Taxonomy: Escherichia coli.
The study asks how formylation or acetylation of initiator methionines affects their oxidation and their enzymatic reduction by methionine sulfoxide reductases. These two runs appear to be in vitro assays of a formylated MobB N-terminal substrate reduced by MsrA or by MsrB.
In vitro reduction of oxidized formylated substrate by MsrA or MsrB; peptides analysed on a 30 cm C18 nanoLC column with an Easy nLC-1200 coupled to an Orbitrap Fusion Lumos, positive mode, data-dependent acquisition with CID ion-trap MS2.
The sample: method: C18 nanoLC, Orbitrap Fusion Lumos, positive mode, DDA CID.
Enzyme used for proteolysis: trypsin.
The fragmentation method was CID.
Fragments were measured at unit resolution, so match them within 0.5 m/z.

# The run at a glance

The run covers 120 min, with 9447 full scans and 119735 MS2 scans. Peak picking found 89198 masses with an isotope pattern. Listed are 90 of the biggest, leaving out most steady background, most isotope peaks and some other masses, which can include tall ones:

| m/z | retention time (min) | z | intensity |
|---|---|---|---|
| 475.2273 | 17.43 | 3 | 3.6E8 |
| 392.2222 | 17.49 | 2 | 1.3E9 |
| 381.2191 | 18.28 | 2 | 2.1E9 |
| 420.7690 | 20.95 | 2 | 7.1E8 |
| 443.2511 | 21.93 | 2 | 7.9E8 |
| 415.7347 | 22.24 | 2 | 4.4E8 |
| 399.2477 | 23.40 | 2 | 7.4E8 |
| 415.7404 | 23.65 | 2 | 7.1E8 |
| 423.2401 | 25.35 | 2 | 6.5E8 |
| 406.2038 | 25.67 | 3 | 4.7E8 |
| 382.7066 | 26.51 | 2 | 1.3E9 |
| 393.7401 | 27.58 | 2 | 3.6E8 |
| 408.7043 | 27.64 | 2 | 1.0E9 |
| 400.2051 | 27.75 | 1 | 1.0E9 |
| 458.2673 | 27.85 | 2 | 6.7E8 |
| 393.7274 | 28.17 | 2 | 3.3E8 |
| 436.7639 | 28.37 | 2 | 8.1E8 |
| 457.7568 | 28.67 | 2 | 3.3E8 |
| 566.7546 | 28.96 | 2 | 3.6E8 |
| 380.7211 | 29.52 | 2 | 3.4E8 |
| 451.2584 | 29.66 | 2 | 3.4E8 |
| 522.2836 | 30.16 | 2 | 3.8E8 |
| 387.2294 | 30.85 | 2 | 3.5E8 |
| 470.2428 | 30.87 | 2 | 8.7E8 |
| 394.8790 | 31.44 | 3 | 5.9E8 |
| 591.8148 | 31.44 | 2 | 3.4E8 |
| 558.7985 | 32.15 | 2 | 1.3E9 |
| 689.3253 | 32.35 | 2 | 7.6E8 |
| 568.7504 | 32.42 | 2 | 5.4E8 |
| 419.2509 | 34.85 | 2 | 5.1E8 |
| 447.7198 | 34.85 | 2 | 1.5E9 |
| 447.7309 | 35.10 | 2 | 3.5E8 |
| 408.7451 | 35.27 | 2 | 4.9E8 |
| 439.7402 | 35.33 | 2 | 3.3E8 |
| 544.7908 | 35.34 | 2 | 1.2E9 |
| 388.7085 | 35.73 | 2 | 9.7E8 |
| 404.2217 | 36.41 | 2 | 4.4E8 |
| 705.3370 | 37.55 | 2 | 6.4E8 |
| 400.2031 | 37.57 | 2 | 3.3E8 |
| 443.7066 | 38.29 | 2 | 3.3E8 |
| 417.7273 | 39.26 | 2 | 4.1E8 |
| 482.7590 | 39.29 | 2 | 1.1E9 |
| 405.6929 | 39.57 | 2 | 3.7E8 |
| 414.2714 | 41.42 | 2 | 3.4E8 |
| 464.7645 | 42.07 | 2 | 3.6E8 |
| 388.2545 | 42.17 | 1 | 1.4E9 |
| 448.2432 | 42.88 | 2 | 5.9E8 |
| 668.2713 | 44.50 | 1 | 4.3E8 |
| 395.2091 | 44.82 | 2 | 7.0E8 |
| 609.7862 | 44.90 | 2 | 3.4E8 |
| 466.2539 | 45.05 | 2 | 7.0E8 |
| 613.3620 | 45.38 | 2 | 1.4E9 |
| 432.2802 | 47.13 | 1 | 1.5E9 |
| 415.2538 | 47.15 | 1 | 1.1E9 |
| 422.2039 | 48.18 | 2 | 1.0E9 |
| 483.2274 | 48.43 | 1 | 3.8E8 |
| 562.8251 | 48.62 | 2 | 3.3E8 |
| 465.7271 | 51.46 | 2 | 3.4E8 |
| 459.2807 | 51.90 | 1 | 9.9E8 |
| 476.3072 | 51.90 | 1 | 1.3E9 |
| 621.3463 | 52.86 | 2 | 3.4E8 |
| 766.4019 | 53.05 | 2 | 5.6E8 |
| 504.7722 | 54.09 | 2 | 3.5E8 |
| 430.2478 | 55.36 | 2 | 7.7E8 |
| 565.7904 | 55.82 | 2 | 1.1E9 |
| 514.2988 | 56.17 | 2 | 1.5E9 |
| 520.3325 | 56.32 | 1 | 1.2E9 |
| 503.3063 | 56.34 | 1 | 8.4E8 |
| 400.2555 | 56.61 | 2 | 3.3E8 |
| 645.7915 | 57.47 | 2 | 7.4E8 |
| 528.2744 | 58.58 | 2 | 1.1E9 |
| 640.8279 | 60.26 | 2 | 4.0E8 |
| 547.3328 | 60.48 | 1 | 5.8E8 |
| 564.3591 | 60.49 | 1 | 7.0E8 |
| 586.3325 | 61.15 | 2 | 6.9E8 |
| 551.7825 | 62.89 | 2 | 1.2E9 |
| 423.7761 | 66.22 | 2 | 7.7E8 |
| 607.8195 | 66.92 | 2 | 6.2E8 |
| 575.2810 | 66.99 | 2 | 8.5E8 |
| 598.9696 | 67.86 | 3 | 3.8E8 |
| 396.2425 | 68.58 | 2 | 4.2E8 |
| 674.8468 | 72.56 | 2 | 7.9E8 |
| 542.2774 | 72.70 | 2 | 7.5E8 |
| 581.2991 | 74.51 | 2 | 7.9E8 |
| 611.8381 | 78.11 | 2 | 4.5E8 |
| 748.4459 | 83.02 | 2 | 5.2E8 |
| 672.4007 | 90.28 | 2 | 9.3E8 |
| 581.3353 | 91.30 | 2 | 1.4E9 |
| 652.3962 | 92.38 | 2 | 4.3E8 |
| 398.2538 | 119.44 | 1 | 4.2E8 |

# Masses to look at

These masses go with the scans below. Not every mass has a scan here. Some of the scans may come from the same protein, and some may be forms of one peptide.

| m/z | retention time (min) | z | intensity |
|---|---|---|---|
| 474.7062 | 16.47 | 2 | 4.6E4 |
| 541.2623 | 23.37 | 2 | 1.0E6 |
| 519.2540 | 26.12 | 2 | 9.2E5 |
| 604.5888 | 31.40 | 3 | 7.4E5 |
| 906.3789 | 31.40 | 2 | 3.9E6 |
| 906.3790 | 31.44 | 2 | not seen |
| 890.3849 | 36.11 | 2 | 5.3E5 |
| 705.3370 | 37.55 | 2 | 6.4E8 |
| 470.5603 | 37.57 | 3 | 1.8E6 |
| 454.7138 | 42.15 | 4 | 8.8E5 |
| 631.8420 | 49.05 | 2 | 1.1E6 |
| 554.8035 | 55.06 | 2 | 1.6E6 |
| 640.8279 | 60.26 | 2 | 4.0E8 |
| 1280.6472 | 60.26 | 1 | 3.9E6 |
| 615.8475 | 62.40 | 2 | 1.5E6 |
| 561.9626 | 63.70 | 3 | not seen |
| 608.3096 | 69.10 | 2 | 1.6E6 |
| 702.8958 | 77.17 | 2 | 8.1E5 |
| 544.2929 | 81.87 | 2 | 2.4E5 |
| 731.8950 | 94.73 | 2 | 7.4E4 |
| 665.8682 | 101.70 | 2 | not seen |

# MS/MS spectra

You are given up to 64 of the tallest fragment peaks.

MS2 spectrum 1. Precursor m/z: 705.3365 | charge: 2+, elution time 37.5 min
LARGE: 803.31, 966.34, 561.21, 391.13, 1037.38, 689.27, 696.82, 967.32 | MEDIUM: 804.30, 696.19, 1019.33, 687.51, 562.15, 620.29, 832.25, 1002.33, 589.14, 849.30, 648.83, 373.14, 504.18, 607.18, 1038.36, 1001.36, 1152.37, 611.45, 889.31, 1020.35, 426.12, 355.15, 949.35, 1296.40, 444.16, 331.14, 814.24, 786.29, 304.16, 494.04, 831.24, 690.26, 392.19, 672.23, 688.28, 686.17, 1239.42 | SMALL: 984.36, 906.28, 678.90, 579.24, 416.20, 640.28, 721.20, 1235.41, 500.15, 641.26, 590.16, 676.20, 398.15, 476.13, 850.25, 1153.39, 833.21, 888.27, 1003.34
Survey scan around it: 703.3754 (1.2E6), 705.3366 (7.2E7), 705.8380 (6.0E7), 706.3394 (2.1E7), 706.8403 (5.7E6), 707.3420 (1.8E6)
Fragment assignments: y2+ (304.16), b4-H2O+ (355.15), b4+ or y3-H2O+ (373.14), y3+ (391.13), y3+ isotope (392.19), a5+ (416.20), b5-H2O+ (426.12), b5+ (444.16), y4+ (504.18), y5+ (561.21), y5+ isotope (562.15), a6+ (579.24), b6-H2O+ (589.14), b6-H2O+ isotope (590.16), b6+ (607.18), y11++ (620.29), y12++ (648.83), y6-NH3+ (672.23), y6+ (689.27), y6+ isotope (690.26), prec-H2O++ (696.19), b7+ (721.20), y7-NH3+ (786.29), y7+ (803.31), y7+ isotope (804.30), b8-H2O+ (831.24), b8-NH3+ (832.25), b8-NH3+ isotope (833.21), b8+ (849.30), b8+ isotope (850.25), b9-H2O+ (888.27), b9-NH3+ (889.31), b9+ (906.28), y8-NH3+ (949.35), y8+ (966.34), y8+ isotope (967.32), b10-H2O+ (1001.36), b10-NH3+ (1002.33), b10-NH3+ isotope (1003.34), b10+ (1019.33), y9+ (1037.38), y9+ isotope (1038.36), y10+ (1152.37), y10+ isotope (1153.39), b12+ (1235.41), y11+ (1239.42), y12+ (1296.40)
Sequences that fit: {"IGSDAYNQGLSER": "high"}
From: Outer membrane protein A (ompA, P0A911)

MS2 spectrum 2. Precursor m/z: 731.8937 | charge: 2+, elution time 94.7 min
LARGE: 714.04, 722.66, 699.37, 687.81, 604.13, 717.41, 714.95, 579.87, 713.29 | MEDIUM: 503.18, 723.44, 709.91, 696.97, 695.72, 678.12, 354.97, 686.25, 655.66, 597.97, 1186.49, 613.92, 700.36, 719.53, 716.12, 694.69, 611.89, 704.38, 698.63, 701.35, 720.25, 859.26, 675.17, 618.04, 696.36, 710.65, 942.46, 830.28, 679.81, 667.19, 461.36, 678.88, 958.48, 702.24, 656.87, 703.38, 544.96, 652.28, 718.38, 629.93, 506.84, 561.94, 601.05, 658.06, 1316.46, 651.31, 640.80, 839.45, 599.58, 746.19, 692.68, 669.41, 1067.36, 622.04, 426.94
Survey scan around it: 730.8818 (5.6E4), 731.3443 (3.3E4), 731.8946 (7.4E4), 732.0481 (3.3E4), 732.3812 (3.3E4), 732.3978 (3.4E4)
Fragment assignments: y4+ (503.18), y5+ (604.13), y6+ (717.41), y6+ isotope (718.38), prec-H2O++ (722.66), b6+ (746.19), y7+ (830.28), b7+ (859.26), b8-H2O+ (942.46), y8+ (958.48), y10+ (1186.49), b11+ (1316.46)
Sequences that fit: {"LM(diox)VEQILTDLQK": "fairly high"}
From: UDP-glucose 4-epimerase (galE, P09147)

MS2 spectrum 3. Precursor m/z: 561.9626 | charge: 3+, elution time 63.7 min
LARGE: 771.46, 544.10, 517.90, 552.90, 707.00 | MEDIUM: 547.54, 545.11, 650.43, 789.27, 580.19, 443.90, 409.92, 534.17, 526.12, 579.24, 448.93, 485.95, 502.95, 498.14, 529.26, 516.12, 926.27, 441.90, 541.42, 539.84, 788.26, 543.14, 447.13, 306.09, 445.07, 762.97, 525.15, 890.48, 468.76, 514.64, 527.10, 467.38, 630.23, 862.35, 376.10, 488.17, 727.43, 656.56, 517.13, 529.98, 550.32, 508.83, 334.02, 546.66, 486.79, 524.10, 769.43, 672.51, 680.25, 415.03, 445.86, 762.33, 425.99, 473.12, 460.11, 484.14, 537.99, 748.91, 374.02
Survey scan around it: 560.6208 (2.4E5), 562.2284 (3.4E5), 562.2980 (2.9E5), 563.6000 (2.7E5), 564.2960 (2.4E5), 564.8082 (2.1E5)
Fragment assignments: b9++ (467.38), y8++ (468.76), b10++ (502.95), y4-NH3+ or b11-H2O++ (550.32), y11++ (650.43), y5+ (680.25), y12++ (707.00), b14++ (769.43), y13++ (771.46)
Sequences that fit: {"AAEIIHIGQAIM(diox)EQK": "fairly high"}
From: Soluble pyridine nucleotide transhydrogenase (sthA, P27306)

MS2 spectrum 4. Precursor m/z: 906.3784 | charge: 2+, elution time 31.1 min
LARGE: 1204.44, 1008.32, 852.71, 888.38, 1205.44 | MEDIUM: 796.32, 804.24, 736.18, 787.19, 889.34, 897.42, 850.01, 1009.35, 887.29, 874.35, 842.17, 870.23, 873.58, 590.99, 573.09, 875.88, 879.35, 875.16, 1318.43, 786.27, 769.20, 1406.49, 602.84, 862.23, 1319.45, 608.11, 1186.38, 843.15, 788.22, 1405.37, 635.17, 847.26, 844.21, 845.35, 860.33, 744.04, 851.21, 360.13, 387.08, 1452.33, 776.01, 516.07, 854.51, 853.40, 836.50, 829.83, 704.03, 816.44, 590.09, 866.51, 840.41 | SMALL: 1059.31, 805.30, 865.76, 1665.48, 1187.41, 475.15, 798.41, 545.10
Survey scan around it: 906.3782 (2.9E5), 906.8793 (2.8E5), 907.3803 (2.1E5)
Fragment assignments: y3+ (360.13), y4+ (475.15), y10-H2O++ (545.10), b6-H2O+ (590.09), b6-NH3+ (590.99), y11++ (602.84), b6+ (608.11), y5+ (635.17), y6+ (736.18), b8-H2O+ (786.27), b8-NH3+ (787.19), b8-NH3+ isotope (788.22), y15++ (796.32), b8+ (804.24), b8+ isotope (805.30), b9-H2O+ (887.29), prec-H2O++ (897.42), y9+ (1008.32), y9+ isotope (1009.35), b11-NH3+ (1059.31), y11-H2O+ (1186.38), y11+ (1204.44), y11+ isotope (1205.44), y12+ (1318.43), b14+ (1452.33), b16+ (1665.48)
Sequences that fit: {"GM(diox)GESNPVTGNTC(cam)DNVK": "fairly high"}
From: Outer membrane protein A (ompA, P0A911)

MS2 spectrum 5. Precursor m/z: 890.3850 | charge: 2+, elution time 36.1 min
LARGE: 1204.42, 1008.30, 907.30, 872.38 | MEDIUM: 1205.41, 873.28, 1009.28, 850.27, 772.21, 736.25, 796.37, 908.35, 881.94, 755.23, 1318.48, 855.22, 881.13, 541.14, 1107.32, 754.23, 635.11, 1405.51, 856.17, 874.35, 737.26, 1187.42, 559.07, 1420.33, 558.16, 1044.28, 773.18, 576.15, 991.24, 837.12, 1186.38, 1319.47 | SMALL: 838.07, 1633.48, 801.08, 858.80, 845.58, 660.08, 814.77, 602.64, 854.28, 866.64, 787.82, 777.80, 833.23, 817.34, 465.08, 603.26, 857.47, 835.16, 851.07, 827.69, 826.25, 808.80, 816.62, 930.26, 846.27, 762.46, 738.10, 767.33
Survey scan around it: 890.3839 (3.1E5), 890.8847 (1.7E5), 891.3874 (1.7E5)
Against scan 4, the neutral mass is about 31.99 Da lighter. Recurring here: that scan's y5+, y6+, y9+, y11+, y11++, y12+ and y15++. Moved by the same mass: scan 4's b6+ to 576.15, b8+ to 772.21, b14+ to 1420.33, b16+ to 1633.48.
Fragment assignments: b6-H2O+ (558.16), b6-NH3+ (559.07), b6+ (576.15), y11++ (602.64), y5+ (635.11), y6+ (736.25), y6+ isotope (737.26), b8-H2O+ (754.23), b8-NH3+ (755.23), b8+ (772.21), b8+ isotope (773.18), y15++ (796.37), y7-NH3+ (833.23), y7+ (850.27), y7+ isotope (851.07), b9-H2O+ (855.22), b9+ (873.28), b9+ isotope (874.35), prec-H2O++ (881.13), y8+ (907.30), y8+ isotope (908.35), b10+ (930.26), y9-NH3+ (991.24), y9+ (1008.30), y9+ isotope (1009.28), b11+ (1044.28), y10+ (1107.32), y11-H2O+ (1186.38), y11-NH3+ (1187.42), y11+ (1204.42), y11+ isotope (1205.41), y12+ (1318.48), y12+ isotope (1319.47), y13+ (1405.51), b14+ (1420.33), b16+ (1633.48)
Sequences that fit: {"GMGESNPVTGNTC(cam)DNVK": "high"}
From: Outer membrane protein A (ompA, P0A911)

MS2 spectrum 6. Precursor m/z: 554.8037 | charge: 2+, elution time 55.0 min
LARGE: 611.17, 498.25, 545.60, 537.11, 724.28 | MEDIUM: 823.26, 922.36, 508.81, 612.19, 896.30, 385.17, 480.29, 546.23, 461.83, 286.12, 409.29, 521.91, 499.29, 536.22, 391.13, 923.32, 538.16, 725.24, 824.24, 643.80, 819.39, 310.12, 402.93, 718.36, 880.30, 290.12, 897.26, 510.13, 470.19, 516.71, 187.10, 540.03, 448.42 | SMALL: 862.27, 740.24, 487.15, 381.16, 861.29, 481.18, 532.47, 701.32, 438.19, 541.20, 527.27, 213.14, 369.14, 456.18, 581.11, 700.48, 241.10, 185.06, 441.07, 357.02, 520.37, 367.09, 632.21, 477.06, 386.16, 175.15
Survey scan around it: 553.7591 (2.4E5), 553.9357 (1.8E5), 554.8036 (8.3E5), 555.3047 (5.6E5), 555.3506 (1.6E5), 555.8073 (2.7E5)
Fragment assignments: y1+ (175.15), b2+ (187.10), b3+ (286.12), y2+ (290.12), b4-H2O+ (367.09), b4+ (385.17), b4+ isotope (386.16), y3+ (391.13), y8++ (461.83), b5-H2O+ (480.29), b5-H2O+ isotope (481.18), b5+ (498.25), b5+ isotope (499.29), a6+ (527.27), y4-H2O+ (536.22), y4-NH3+ (537.11), y4-NH3+ isotope (538.16), prec-H2O++ (545.60), y5+ (611.17), y5+ isotope (612.19), b7+ (718.36), y6+ (724.28), y6+ isotope (725.24), b8+ (819.39), y7+ (823.26), y7+ isotope (824.24), y8+ (922.36), y8+ isotope (923.32)
Sequences that fit: {"SVVVLGYTDR": "high"}
From: Outer membrane protein A (ompA, P0A911)

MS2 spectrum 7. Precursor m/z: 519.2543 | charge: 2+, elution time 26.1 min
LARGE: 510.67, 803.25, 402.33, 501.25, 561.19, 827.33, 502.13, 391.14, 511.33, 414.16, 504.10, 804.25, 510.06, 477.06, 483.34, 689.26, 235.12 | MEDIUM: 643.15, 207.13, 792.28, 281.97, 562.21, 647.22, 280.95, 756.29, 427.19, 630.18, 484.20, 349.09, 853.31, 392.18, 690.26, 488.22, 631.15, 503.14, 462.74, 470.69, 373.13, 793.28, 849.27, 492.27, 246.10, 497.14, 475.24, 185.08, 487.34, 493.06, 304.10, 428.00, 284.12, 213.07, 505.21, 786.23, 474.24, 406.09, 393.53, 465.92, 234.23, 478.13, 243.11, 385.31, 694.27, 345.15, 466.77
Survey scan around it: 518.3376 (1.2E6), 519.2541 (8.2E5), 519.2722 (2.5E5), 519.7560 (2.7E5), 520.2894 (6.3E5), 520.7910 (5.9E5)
Relative to scan 1, the neutral mass is about 372.16 Da lighter. The peaks in common include that scan's y2+, y3+, y4+, y5+, y6+ and y7+. Moved by the same mass: scan 1's b6+ to 235.12 (b2+ here), b7+ to 349.09 (b3+ here), b8+ to 477.06 (b4+ here), b10+ to 647.22 (b6+ here).
Fragment assignments: b2+ (235.12), y2+ (304.10), y6++ (345.15), b3+ (349.09), y3-H2O+ (373.13), y3+ (391.14), y3+ isotope (392.18), y7++ (402.33), b4+ (477.06), b4+ isotope (478.13), y4+ (504.10), y4+ isotope (505.21), prec-H2O++ (510.06), y5+ (561.19), y5+ isotope (562.21), b6-NH3+ (630.18), b6+ (647.22), y6+ (689.26), y6+ isotope (690.26), y7+ (803.25), y7+ isotope (804.25)
Sequences that fit: {"AYNQGLSER": "high"}
From: Outer membrane protein A (ompA, P0A911)

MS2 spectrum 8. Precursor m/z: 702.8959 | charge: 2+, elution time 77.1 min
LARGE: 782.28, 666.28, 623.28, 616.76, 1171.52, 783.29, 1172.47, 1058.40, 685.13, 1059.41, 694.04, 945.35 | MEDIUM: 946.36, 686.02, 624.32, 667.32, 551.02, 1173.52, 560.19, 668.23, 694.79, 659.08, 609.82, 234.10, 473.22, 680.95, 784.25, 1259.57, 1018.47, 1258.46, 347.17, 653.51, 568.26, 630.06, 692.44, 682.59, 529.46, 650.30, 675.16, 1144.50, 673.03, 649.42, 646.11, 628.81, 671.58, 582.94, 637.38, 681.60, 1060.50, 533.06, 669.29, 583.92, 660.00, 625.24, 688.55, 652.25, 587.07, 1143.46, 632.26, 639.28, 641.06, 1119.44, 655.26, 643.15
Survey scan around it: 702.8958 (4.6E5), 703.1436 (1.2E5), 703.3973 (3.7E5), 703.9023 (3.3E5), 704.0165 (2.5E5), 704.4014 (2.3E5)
Fragment assignments: nothing assigned
Sequences that fit: not identified

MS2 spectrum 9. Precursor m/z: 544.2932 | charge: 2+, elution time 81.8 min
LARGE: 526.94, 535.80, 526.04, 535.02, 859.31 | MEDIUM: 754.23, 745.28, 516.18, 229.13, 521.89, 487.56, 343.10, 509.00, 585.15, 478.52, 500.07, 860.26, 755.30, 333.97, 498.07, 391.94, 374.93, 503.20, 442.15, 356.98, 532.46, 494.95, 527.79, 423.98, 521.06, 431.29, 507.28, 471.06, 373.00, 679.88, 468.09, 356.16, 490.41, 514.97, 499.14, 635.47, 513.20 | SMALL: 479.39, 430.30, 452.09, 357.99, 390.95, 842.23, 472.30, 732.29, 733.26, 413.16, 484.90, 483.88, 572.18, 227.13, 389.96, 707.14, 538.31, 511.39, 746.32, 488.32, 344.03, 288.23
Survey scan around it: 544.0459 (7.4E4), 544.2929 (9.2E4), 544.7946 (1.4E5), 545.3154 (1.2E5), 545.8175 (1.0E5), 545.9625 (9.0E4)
Fragment assignments: b2+ (227.13), y2+ (229.13), y3+ (343.10), b3+ (356.16), b4+ (503.20), prec-H2O++ (535.02), y5+ (585.15), y6+ (732.29), b6+ (745.28), b6+ isotope (746.32), b7-NH3+ (842.23), b7+ (859.31), b7+ isotope (860.26)
Sequences that fit: {"IIEFNQNPL": "high"}
From: Soluble pyridine nucleotide transhydrogenase (sthA, P27306)

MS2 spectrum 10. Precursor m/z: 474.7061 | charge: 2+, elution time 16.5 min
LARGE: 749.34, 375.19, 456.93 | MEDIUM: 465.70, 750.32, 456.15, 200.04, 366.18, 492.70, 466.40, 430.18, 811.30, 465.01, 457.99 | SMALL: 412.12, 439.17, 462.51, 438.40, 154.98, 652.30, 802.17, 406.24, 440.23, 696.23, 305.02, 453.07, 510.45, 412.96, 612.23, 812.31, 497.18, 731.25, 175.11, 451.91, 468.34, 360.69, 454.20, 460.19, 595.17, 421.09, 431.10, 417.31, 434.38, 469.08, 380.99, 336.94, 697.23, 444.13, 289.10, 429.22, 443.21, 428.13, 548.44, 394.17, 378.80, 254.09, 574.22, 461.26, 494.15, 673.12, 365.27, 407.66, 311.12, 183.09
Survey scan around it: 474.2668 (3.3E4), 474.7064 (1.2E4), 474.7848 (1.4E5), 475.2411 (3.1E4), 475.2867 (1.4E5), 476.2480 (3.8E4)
Fragment assignments: y6++ (406.24), y3+ (439.17), prec-H2O++ (465.70), b6+ (802.17), y6+ (811.30), y6+ isotope (812.31)
Sequences that fit: {"HNEEYEK": "fairly high"}
From: Soluble pyridine nucleotide transhydrogenase (sthA, P27306)

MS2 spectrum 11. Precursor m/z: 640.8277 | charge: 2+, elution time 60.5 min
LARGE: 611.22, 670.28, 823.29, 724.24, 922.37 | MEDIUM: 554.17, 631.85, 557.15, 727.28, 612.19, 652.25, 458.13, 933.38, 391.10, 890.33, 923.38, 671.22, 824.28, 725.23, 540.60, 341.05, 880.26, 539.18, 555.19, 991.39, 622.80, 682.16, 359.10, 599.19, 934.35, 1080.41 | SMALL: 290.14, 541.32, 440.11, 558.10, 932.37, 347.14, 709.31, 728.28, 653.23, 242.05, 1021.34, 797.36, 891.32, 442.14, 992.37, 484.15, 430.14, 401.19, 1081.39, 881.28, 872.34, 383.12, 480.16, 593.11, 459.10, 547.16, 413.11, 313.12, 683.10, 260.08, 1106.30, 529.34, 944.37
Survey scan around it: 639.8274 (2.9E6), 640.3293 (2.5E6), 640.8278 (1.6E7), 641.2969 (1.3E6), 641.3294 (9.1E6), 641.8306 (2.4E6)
Relative to scan 6, this peptide measures about 172.05 Da heavier. Recurring here: that scan's y2+, y3+, y5+, y6+, y7+ and y8+. Shifted by that mass: that scan's b2+ to 359.10 (b4+ here), b3+ to 458.13 (b5+ here), b4+ to 557.15 (b6+ here), b5+ to 670.28 (b7+ here), b7+ to 890.33 (b9+ here).
Fragment assignments: b3-H2O+ (242.05), y2+ (290.14), b4-H2O+ (341.05), b4+ (359.10), y3+ (391.10), a5+ (430.14), b5-H2O+ (440.11), b5+ (458.13), b5+ isotope (459.10), b6-H2O+ (539.18), y4+ (554.17), y4+ isotope (555.19), b6+ (557.15), b6+ isotope (558.10), y5-H2O+ (593.11), y5+ (611.22), y5+ isotope (612.19), prec-H2O++ (631.85), b7-H2O+ (652.25), b7-H2O+ isotope (653.23), b7+ (670.28), b7+ isotope (671.22), b8-H2O+ (709.31), y6+ (724.24), y6+ isotope (725.23), b8+ (727.28), b8+ isotope (728.28), y7+ (823.29), y7+ isotope (824.28), b9-H2O+ (872.34), b9+ (890.33), b9+ isotope (891.32), y8+ (922.37), y8+ isotope (923.38), b10+ (991.39), b10+ isotope (992.37)
Sequences that fit: {"DGSVVVLGYTDR": "high"}
From: Outer membrane protein A (ompA, P0A911)

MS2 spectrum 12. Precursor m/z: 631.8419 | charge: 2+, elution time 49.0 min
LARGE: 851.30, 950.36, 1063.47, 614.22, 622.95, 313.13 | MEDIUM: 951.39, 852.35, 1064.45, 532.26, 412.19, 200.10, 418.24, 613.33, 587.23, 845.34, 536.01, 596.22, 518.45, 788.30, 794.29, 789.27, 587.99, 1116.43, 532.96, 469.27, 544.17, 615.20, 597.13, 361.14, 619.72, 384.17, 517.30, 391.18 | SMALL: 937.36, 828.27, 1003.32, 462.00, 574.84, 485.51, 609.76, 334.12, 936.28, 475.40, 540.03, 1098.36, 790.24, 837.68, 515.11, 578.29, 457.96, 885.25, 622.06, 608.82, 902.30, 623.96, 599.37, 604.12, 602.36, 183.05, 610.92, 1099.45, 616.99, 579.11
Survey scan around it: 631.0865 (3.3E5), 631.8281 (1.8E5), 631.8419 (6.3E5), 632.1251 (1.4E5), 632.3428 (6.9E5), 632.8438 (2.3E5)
Fragment assignments: b2-NH3+ (183.05), b2+ (200.10), b3+ (313.13), y3+ (361.14), a4+ (384.17), b4+ (412.19), y4+ (418.24), b5+ (469.27), y5+ (517.30), y10++ (532.26), y11-H2O++ (587.23), y11++ (596.22), y6-H2O+ (613.33), b6-H2O+ or y6-NH3+ (614.22), prec-H2O++ (622.95), y7+ (794.29), b8-NH3+ (828.27), b8+ (845.34), y8+ (851.30), y8+ isotope (852.35), b9-NH3+ (885.25), b9+ (902.30), y9+ (950.36), y9+ isotope (951.39), b10+ (1003.32), y10+ (1063.47), y10+ isotope (1064.45), b11+ (1116.43)
Sequences that fit: {"AQIVGM(diox)NVGTLK": "fairly high"}
From: Soluble pyridine nucleotide transhydrogenase (sthA, P27306)

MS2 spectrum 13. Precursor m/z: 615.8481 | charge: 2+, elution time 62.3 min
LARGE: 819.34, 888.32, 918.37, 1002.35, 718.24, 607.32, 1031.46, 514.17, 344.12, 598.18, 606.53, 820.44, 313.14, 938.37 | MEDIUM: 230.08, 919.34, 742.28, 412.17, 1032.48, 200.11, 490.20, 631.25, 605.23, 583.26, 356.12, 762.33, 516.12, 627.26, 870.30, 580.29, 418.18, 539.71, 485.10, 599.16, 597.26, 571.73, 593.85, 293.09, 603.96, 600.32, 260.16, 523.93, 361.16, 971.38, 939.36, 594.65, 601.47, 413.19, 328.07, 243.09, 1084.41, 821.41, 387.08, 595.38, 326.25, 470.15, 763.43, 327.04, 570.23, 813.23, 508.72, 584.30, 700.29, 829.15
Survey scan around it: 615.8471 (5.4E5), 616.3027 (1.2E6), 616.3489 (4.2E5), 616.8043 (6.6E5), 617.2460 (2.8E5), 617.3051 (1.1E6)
Compared with scan 12, this peptide measures about 31.99 Da lighter. Shared peaks include that scan's b2+, b3+, b4+, y3+ and y4+. Shifted by that mass: that scan's b8+ to 813.23, b9+ to 870.30, b10+ to 971.38, b11+ to 1084.41, y7+ to 762.33.
Fragment assignments: b2+ (200.11), y2-NH3+ (243.09), y2+ (260.16), b3+ (313.14), y3-NH3+ (344.12), y3+ (361.16), b4+ (412.17), b4+ isotope (413.19), y4+ (418.18), y10++ (516.12), y11++ (580.29), b6-NH3+ (583.26), b6-NH3+ isotope (584.30), prec-H2O++ (606.53), y6+ (631.25), y7+ (762.33), y7+ isotope (763.43), b8+ (813.23), y8+ (819.34), y8+ isotope (820.44), b9+ (870.30), y9+ (918.37), y9+ isotope (919.34), b10+ (971.38), y10+ (1031.46), y10+ isotope (1032.48), b11+ (1084.41)
Sequences that fit: {"AQIVGMNVGTLK": "high"}
From: Soluble pyridine nucleotide transhydrogenase (sthA, P27306)

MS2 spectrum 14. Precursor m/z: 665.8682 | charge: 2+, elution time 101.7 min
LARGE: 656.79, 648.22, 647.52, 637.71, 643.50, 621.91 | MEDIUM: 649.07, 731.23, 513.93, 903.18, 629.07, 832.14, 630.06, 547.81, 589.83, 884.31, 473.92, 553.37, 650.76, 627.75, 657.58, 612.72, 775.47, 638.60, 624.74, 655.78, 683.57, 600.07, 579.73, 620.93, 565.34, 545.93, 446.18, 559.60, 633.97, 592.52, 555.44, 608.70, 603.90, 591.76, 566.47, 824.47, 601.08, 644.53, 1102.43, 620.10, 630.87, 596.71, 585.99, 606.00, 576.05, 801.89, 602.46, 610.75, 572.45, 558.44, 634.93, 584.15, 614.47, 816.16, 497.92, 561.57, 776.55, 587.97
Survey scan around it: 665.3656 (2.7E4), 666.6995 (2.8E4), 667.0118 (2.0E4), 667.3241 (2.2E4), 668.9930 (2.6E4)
Fragment assignments: nothing assigned
Sequences that fit: unidentified

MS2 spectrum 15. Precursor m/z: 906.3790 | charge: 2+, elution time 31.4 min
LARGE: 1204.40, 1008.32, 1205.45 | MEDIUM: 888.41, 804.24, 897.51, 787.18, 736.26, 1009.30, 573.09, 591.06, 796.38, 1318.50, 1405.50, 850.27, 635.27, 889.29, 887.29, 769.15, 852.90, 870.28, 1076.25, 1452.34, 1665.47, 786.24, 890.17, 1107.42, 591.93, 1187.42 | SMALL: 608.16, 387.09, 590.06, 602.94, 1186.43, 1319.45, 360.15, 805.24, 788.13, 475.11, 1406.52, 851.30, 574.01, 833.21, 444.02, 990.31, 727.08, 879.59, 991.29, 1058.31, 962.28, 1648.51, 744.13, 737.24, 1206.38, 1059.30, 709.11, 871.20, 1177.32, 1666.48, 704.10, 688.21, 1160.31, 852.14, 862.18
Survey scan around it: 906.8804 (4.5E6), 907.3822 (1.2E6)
The same precursor as scan 4 and at about the same time. Recurring here: that scan's y3+, y4+, y5+, y6+, y9+, y11+, y12+ and y15++.
Fragment assignments: y3+ (360.15), y4+ (475.11), b6-H2O+ (590.06), b6-NH3+ (591.06), b6-NH3+ isotope (591.93), b6+ (608.16), y5+ (635.27), b7-NH3+ (688.21), y6+ (736.26), y6+ isotope (737.24), b8-H2O+ (786.24), b8-NH3+ (787.18), b8-NH3+ isotope (788.13), y15++ (796.38), b8+ (804.24), b8+ isotope (805.24), y7-NH3+ (833.21), y7+ (850.27), y7+ isotope (851.30), b9-H2O+ (887.29), prec-H2O++ (897.51), b10+ (962.28), y9-H2O+ (990.31), y9+ (1008.32), y9+ isotope (1009.30), b11-H2O+ (1058.31), b11+ (1076.25), y10+ (1107.42), b12-NH3+ (1160.31), b12+ (1177.32), y11-H2O+ (1186.43), y11-NH3+ (1187.42), y11+ (1204.40), y11+ isotope (1205.45), y12+ (1318.50), y13+ (1405.50), y13+ isotope (1406.52), b14+ (1452.34), b16-NH3+ (1648.51), b16+ (1665.47), b16+ isotope (1666.48)
Sequences that fit: {"GM(diox)GESNPVTGNTC(cam)DNVK": "fairly high"}
From: Outer membrane protein A (ompA, P0A911)

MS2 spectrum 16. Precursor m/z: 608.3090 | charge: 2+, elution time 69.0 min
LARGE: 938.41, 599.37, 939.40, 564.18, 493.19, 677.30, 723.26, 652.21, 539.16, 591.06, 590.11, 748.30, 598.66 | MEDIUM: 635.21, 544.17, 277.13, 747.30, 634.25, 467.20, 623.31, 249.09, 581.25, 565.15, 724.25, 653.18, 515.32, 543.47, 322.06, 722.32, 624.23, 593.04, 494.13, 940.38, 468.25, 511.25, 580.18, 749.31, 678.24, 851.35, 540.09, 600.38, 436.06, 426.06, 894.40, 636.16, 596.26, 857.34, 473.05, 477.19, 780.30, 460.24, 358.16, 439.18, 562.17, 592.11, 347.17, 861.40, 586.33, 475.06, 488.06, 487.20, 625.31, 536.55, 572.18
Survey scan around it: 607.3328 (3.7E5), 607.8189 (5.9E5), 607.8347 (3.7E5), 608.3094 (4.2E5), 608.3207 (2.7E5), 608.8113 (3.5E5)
Fragment assignments: y2+ (322.06), b4+ (426.06), y3+ (436.06), y8++ (460.24), y4-H2O+ (475.06), y4+ (493.19), y4+ isotope (494.13), b5+ (539.16), b5+ isotope (540.09), y5+ (564.18), y5+ isotope (565.15), prec-H2O++ (599.37), b6-H2O+ (634.25), b6-NH3+ (635.21), b6-NH3+ isotope (636.16), b6+ (652.21), b6+ isotope (653.18), y6+ (677.30), y6+ isotope (678.24), b7+ (723.26), b7+ isotope (724.25), b8+ (780.30), b9+ (894.40)
Sequences that fit: {"(pyro)-QGQEIIAGNFR": "high"}
From: Glutamine transport system permease protein GlnP (glnP, P0AEQ8)

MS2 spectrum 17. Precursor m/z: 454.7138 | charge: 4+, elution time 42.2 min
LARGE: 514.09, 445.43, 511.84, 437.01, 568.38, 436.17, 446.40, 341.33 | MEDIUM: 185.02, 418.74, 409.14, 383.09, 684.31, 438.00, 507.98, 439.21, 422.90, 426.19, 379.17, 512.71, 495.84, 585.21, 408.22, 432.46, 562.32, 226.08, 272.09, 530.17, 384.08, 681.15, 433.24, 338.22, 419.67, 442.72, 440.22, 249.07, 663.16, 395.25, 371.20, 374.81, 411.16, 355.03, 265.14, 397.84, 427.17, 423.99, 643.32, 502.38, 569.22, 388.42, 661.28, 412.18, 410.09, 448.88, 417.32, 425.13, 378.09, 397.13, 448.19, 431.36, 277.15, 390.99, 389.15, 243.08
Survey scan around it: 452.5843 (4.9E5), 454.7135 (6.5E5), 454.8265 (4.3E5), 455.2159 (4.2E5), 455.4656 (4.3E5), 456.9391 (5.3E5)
Fragment assignments: a2+ (249.07), y2+ (272.09), b2+ (277.15), b7++ (397.84), b8-H2O++ (445.43), y8++ (511.84), y13+++ (514.09), y9++ or y14+++ (568.38), b6+ (681.15)
Sequences that fit: {"IYDSDSILSM(ox)HHEPR": "low"}
From: Soluble pyridine nucleotide transhydrogenase (sthA, P27306), if the peptide is right

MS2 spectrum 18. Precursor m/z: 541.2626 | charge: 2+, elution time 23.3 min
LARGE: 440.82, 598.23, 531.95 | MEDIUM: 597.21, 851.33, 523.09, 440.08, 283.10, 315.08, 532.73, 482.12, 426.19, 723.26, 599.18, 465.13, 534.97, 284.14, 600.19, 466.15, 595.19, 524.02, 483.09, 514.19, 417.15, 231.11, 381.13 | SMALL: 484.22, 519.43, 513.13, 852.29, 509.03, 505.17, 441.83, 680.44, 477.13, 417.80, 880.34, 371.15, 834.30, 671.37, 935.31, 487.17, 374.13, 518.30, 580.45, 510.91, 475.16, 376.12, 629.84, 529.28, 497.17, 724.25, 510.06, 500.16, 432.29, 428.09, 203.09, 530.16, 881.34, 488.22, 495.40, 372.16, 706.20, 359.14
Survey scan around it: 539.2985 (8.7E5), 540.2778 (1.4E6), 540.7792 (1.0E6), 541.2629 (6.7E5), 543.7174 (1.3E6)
Fragment assignments: a2+ (203.09), b2+ (231.11), b3+ (359.14), y3+ (381.13), y7++ (426.19), y4-NH3+ (465.13), y4+ (482.12), b4+ (487.17), prec-H2O++ (531.95), y5+ (595.19), y6+ (723.26), y6+ isotope (724.25), y7-NH3+ (834.30), y7+ (851.33), y7+ isotope (852.29), b8+ (935.31)
Sequences that fit: {"TEQQLTAM(diox)K": "fairly high"}
From: Soluble pyridine nucleotide transhydrogenase (sthA, P27306)

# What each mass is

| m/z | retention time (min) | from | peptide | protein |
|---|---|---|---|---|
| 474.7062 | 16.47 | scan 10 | HNEEYEK | sthA |
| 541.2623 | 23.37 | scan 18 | TEQQLTAM(diox)K | sthA |
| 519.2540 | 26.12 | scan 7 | AYNQGLSER | ompA |
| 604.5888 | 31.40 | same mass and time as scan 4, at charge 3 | GM(diox)GESNPVTGNTC(cam)DNVK | ompA |
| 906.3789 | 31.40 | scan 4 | GM(diox)GESNPVTGNTC(cam)DNVK | ompA |
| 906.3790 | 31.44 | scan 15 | GM(diox)GESNPVTGNTC(cam)DNVK | ompA |
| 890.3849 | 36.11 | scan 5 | GMGESNPVTGNTC(cam)DNVK | ompA |
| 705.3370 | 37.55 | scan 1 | IGSDAYNQGLSER | ompA |
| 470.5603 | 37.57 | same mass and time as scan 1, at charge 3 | IGSDAYNQGLSER | ompA |
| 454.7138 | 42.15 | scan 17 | IYDSDSILSM(ox)HHEPR (uncertain) | sthA, if the peptide is right |
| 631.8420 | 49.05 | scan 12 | AQIVGM(diox)NVGTLK | sthA |
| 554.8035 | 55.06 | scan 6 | SVVVLGYTDR | ompA |
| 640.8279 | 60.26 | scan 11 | DGSVVVLGYTDR | ompA |
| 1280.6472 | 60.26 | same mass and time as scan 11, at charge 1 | DGSVVVLGYTDR | ompA |
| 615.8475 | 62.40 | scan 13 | AQIVGMNVGTLK | sthA |
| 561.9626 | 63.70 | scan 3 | AAEIIHIGQAIM(diox)EQK | sthA |
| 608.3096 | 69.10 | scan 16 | (pyro)-QGQEIIAGNFR | glnP |
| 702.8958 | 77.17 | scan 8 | no label | - |
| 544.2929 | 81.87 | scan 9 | IIEFNQNPL | sthA |
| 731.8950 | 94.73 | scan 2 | LM(diox)VEQILTDLQK | galE |
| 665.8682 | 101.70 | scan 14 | no label | - |

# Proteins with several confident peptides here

- Scans 1, 4, 5, 6, 7, 11 and 15: 5 peptides of Outer membrane protein A (ompA, P0A911). These scans cover residues 252-276 and 299-315 of its 346 residues.
- Scans 3, 9, 10, 12, 13 and 18: 5 peptides of Soluble pyridine nucleotide transhydrogenase (sthA, P27306). These scans cover residues 63-71, 236-242, 362-370, 386-397 and 417-431 of its 466 residues. Scan 17 may belong here too.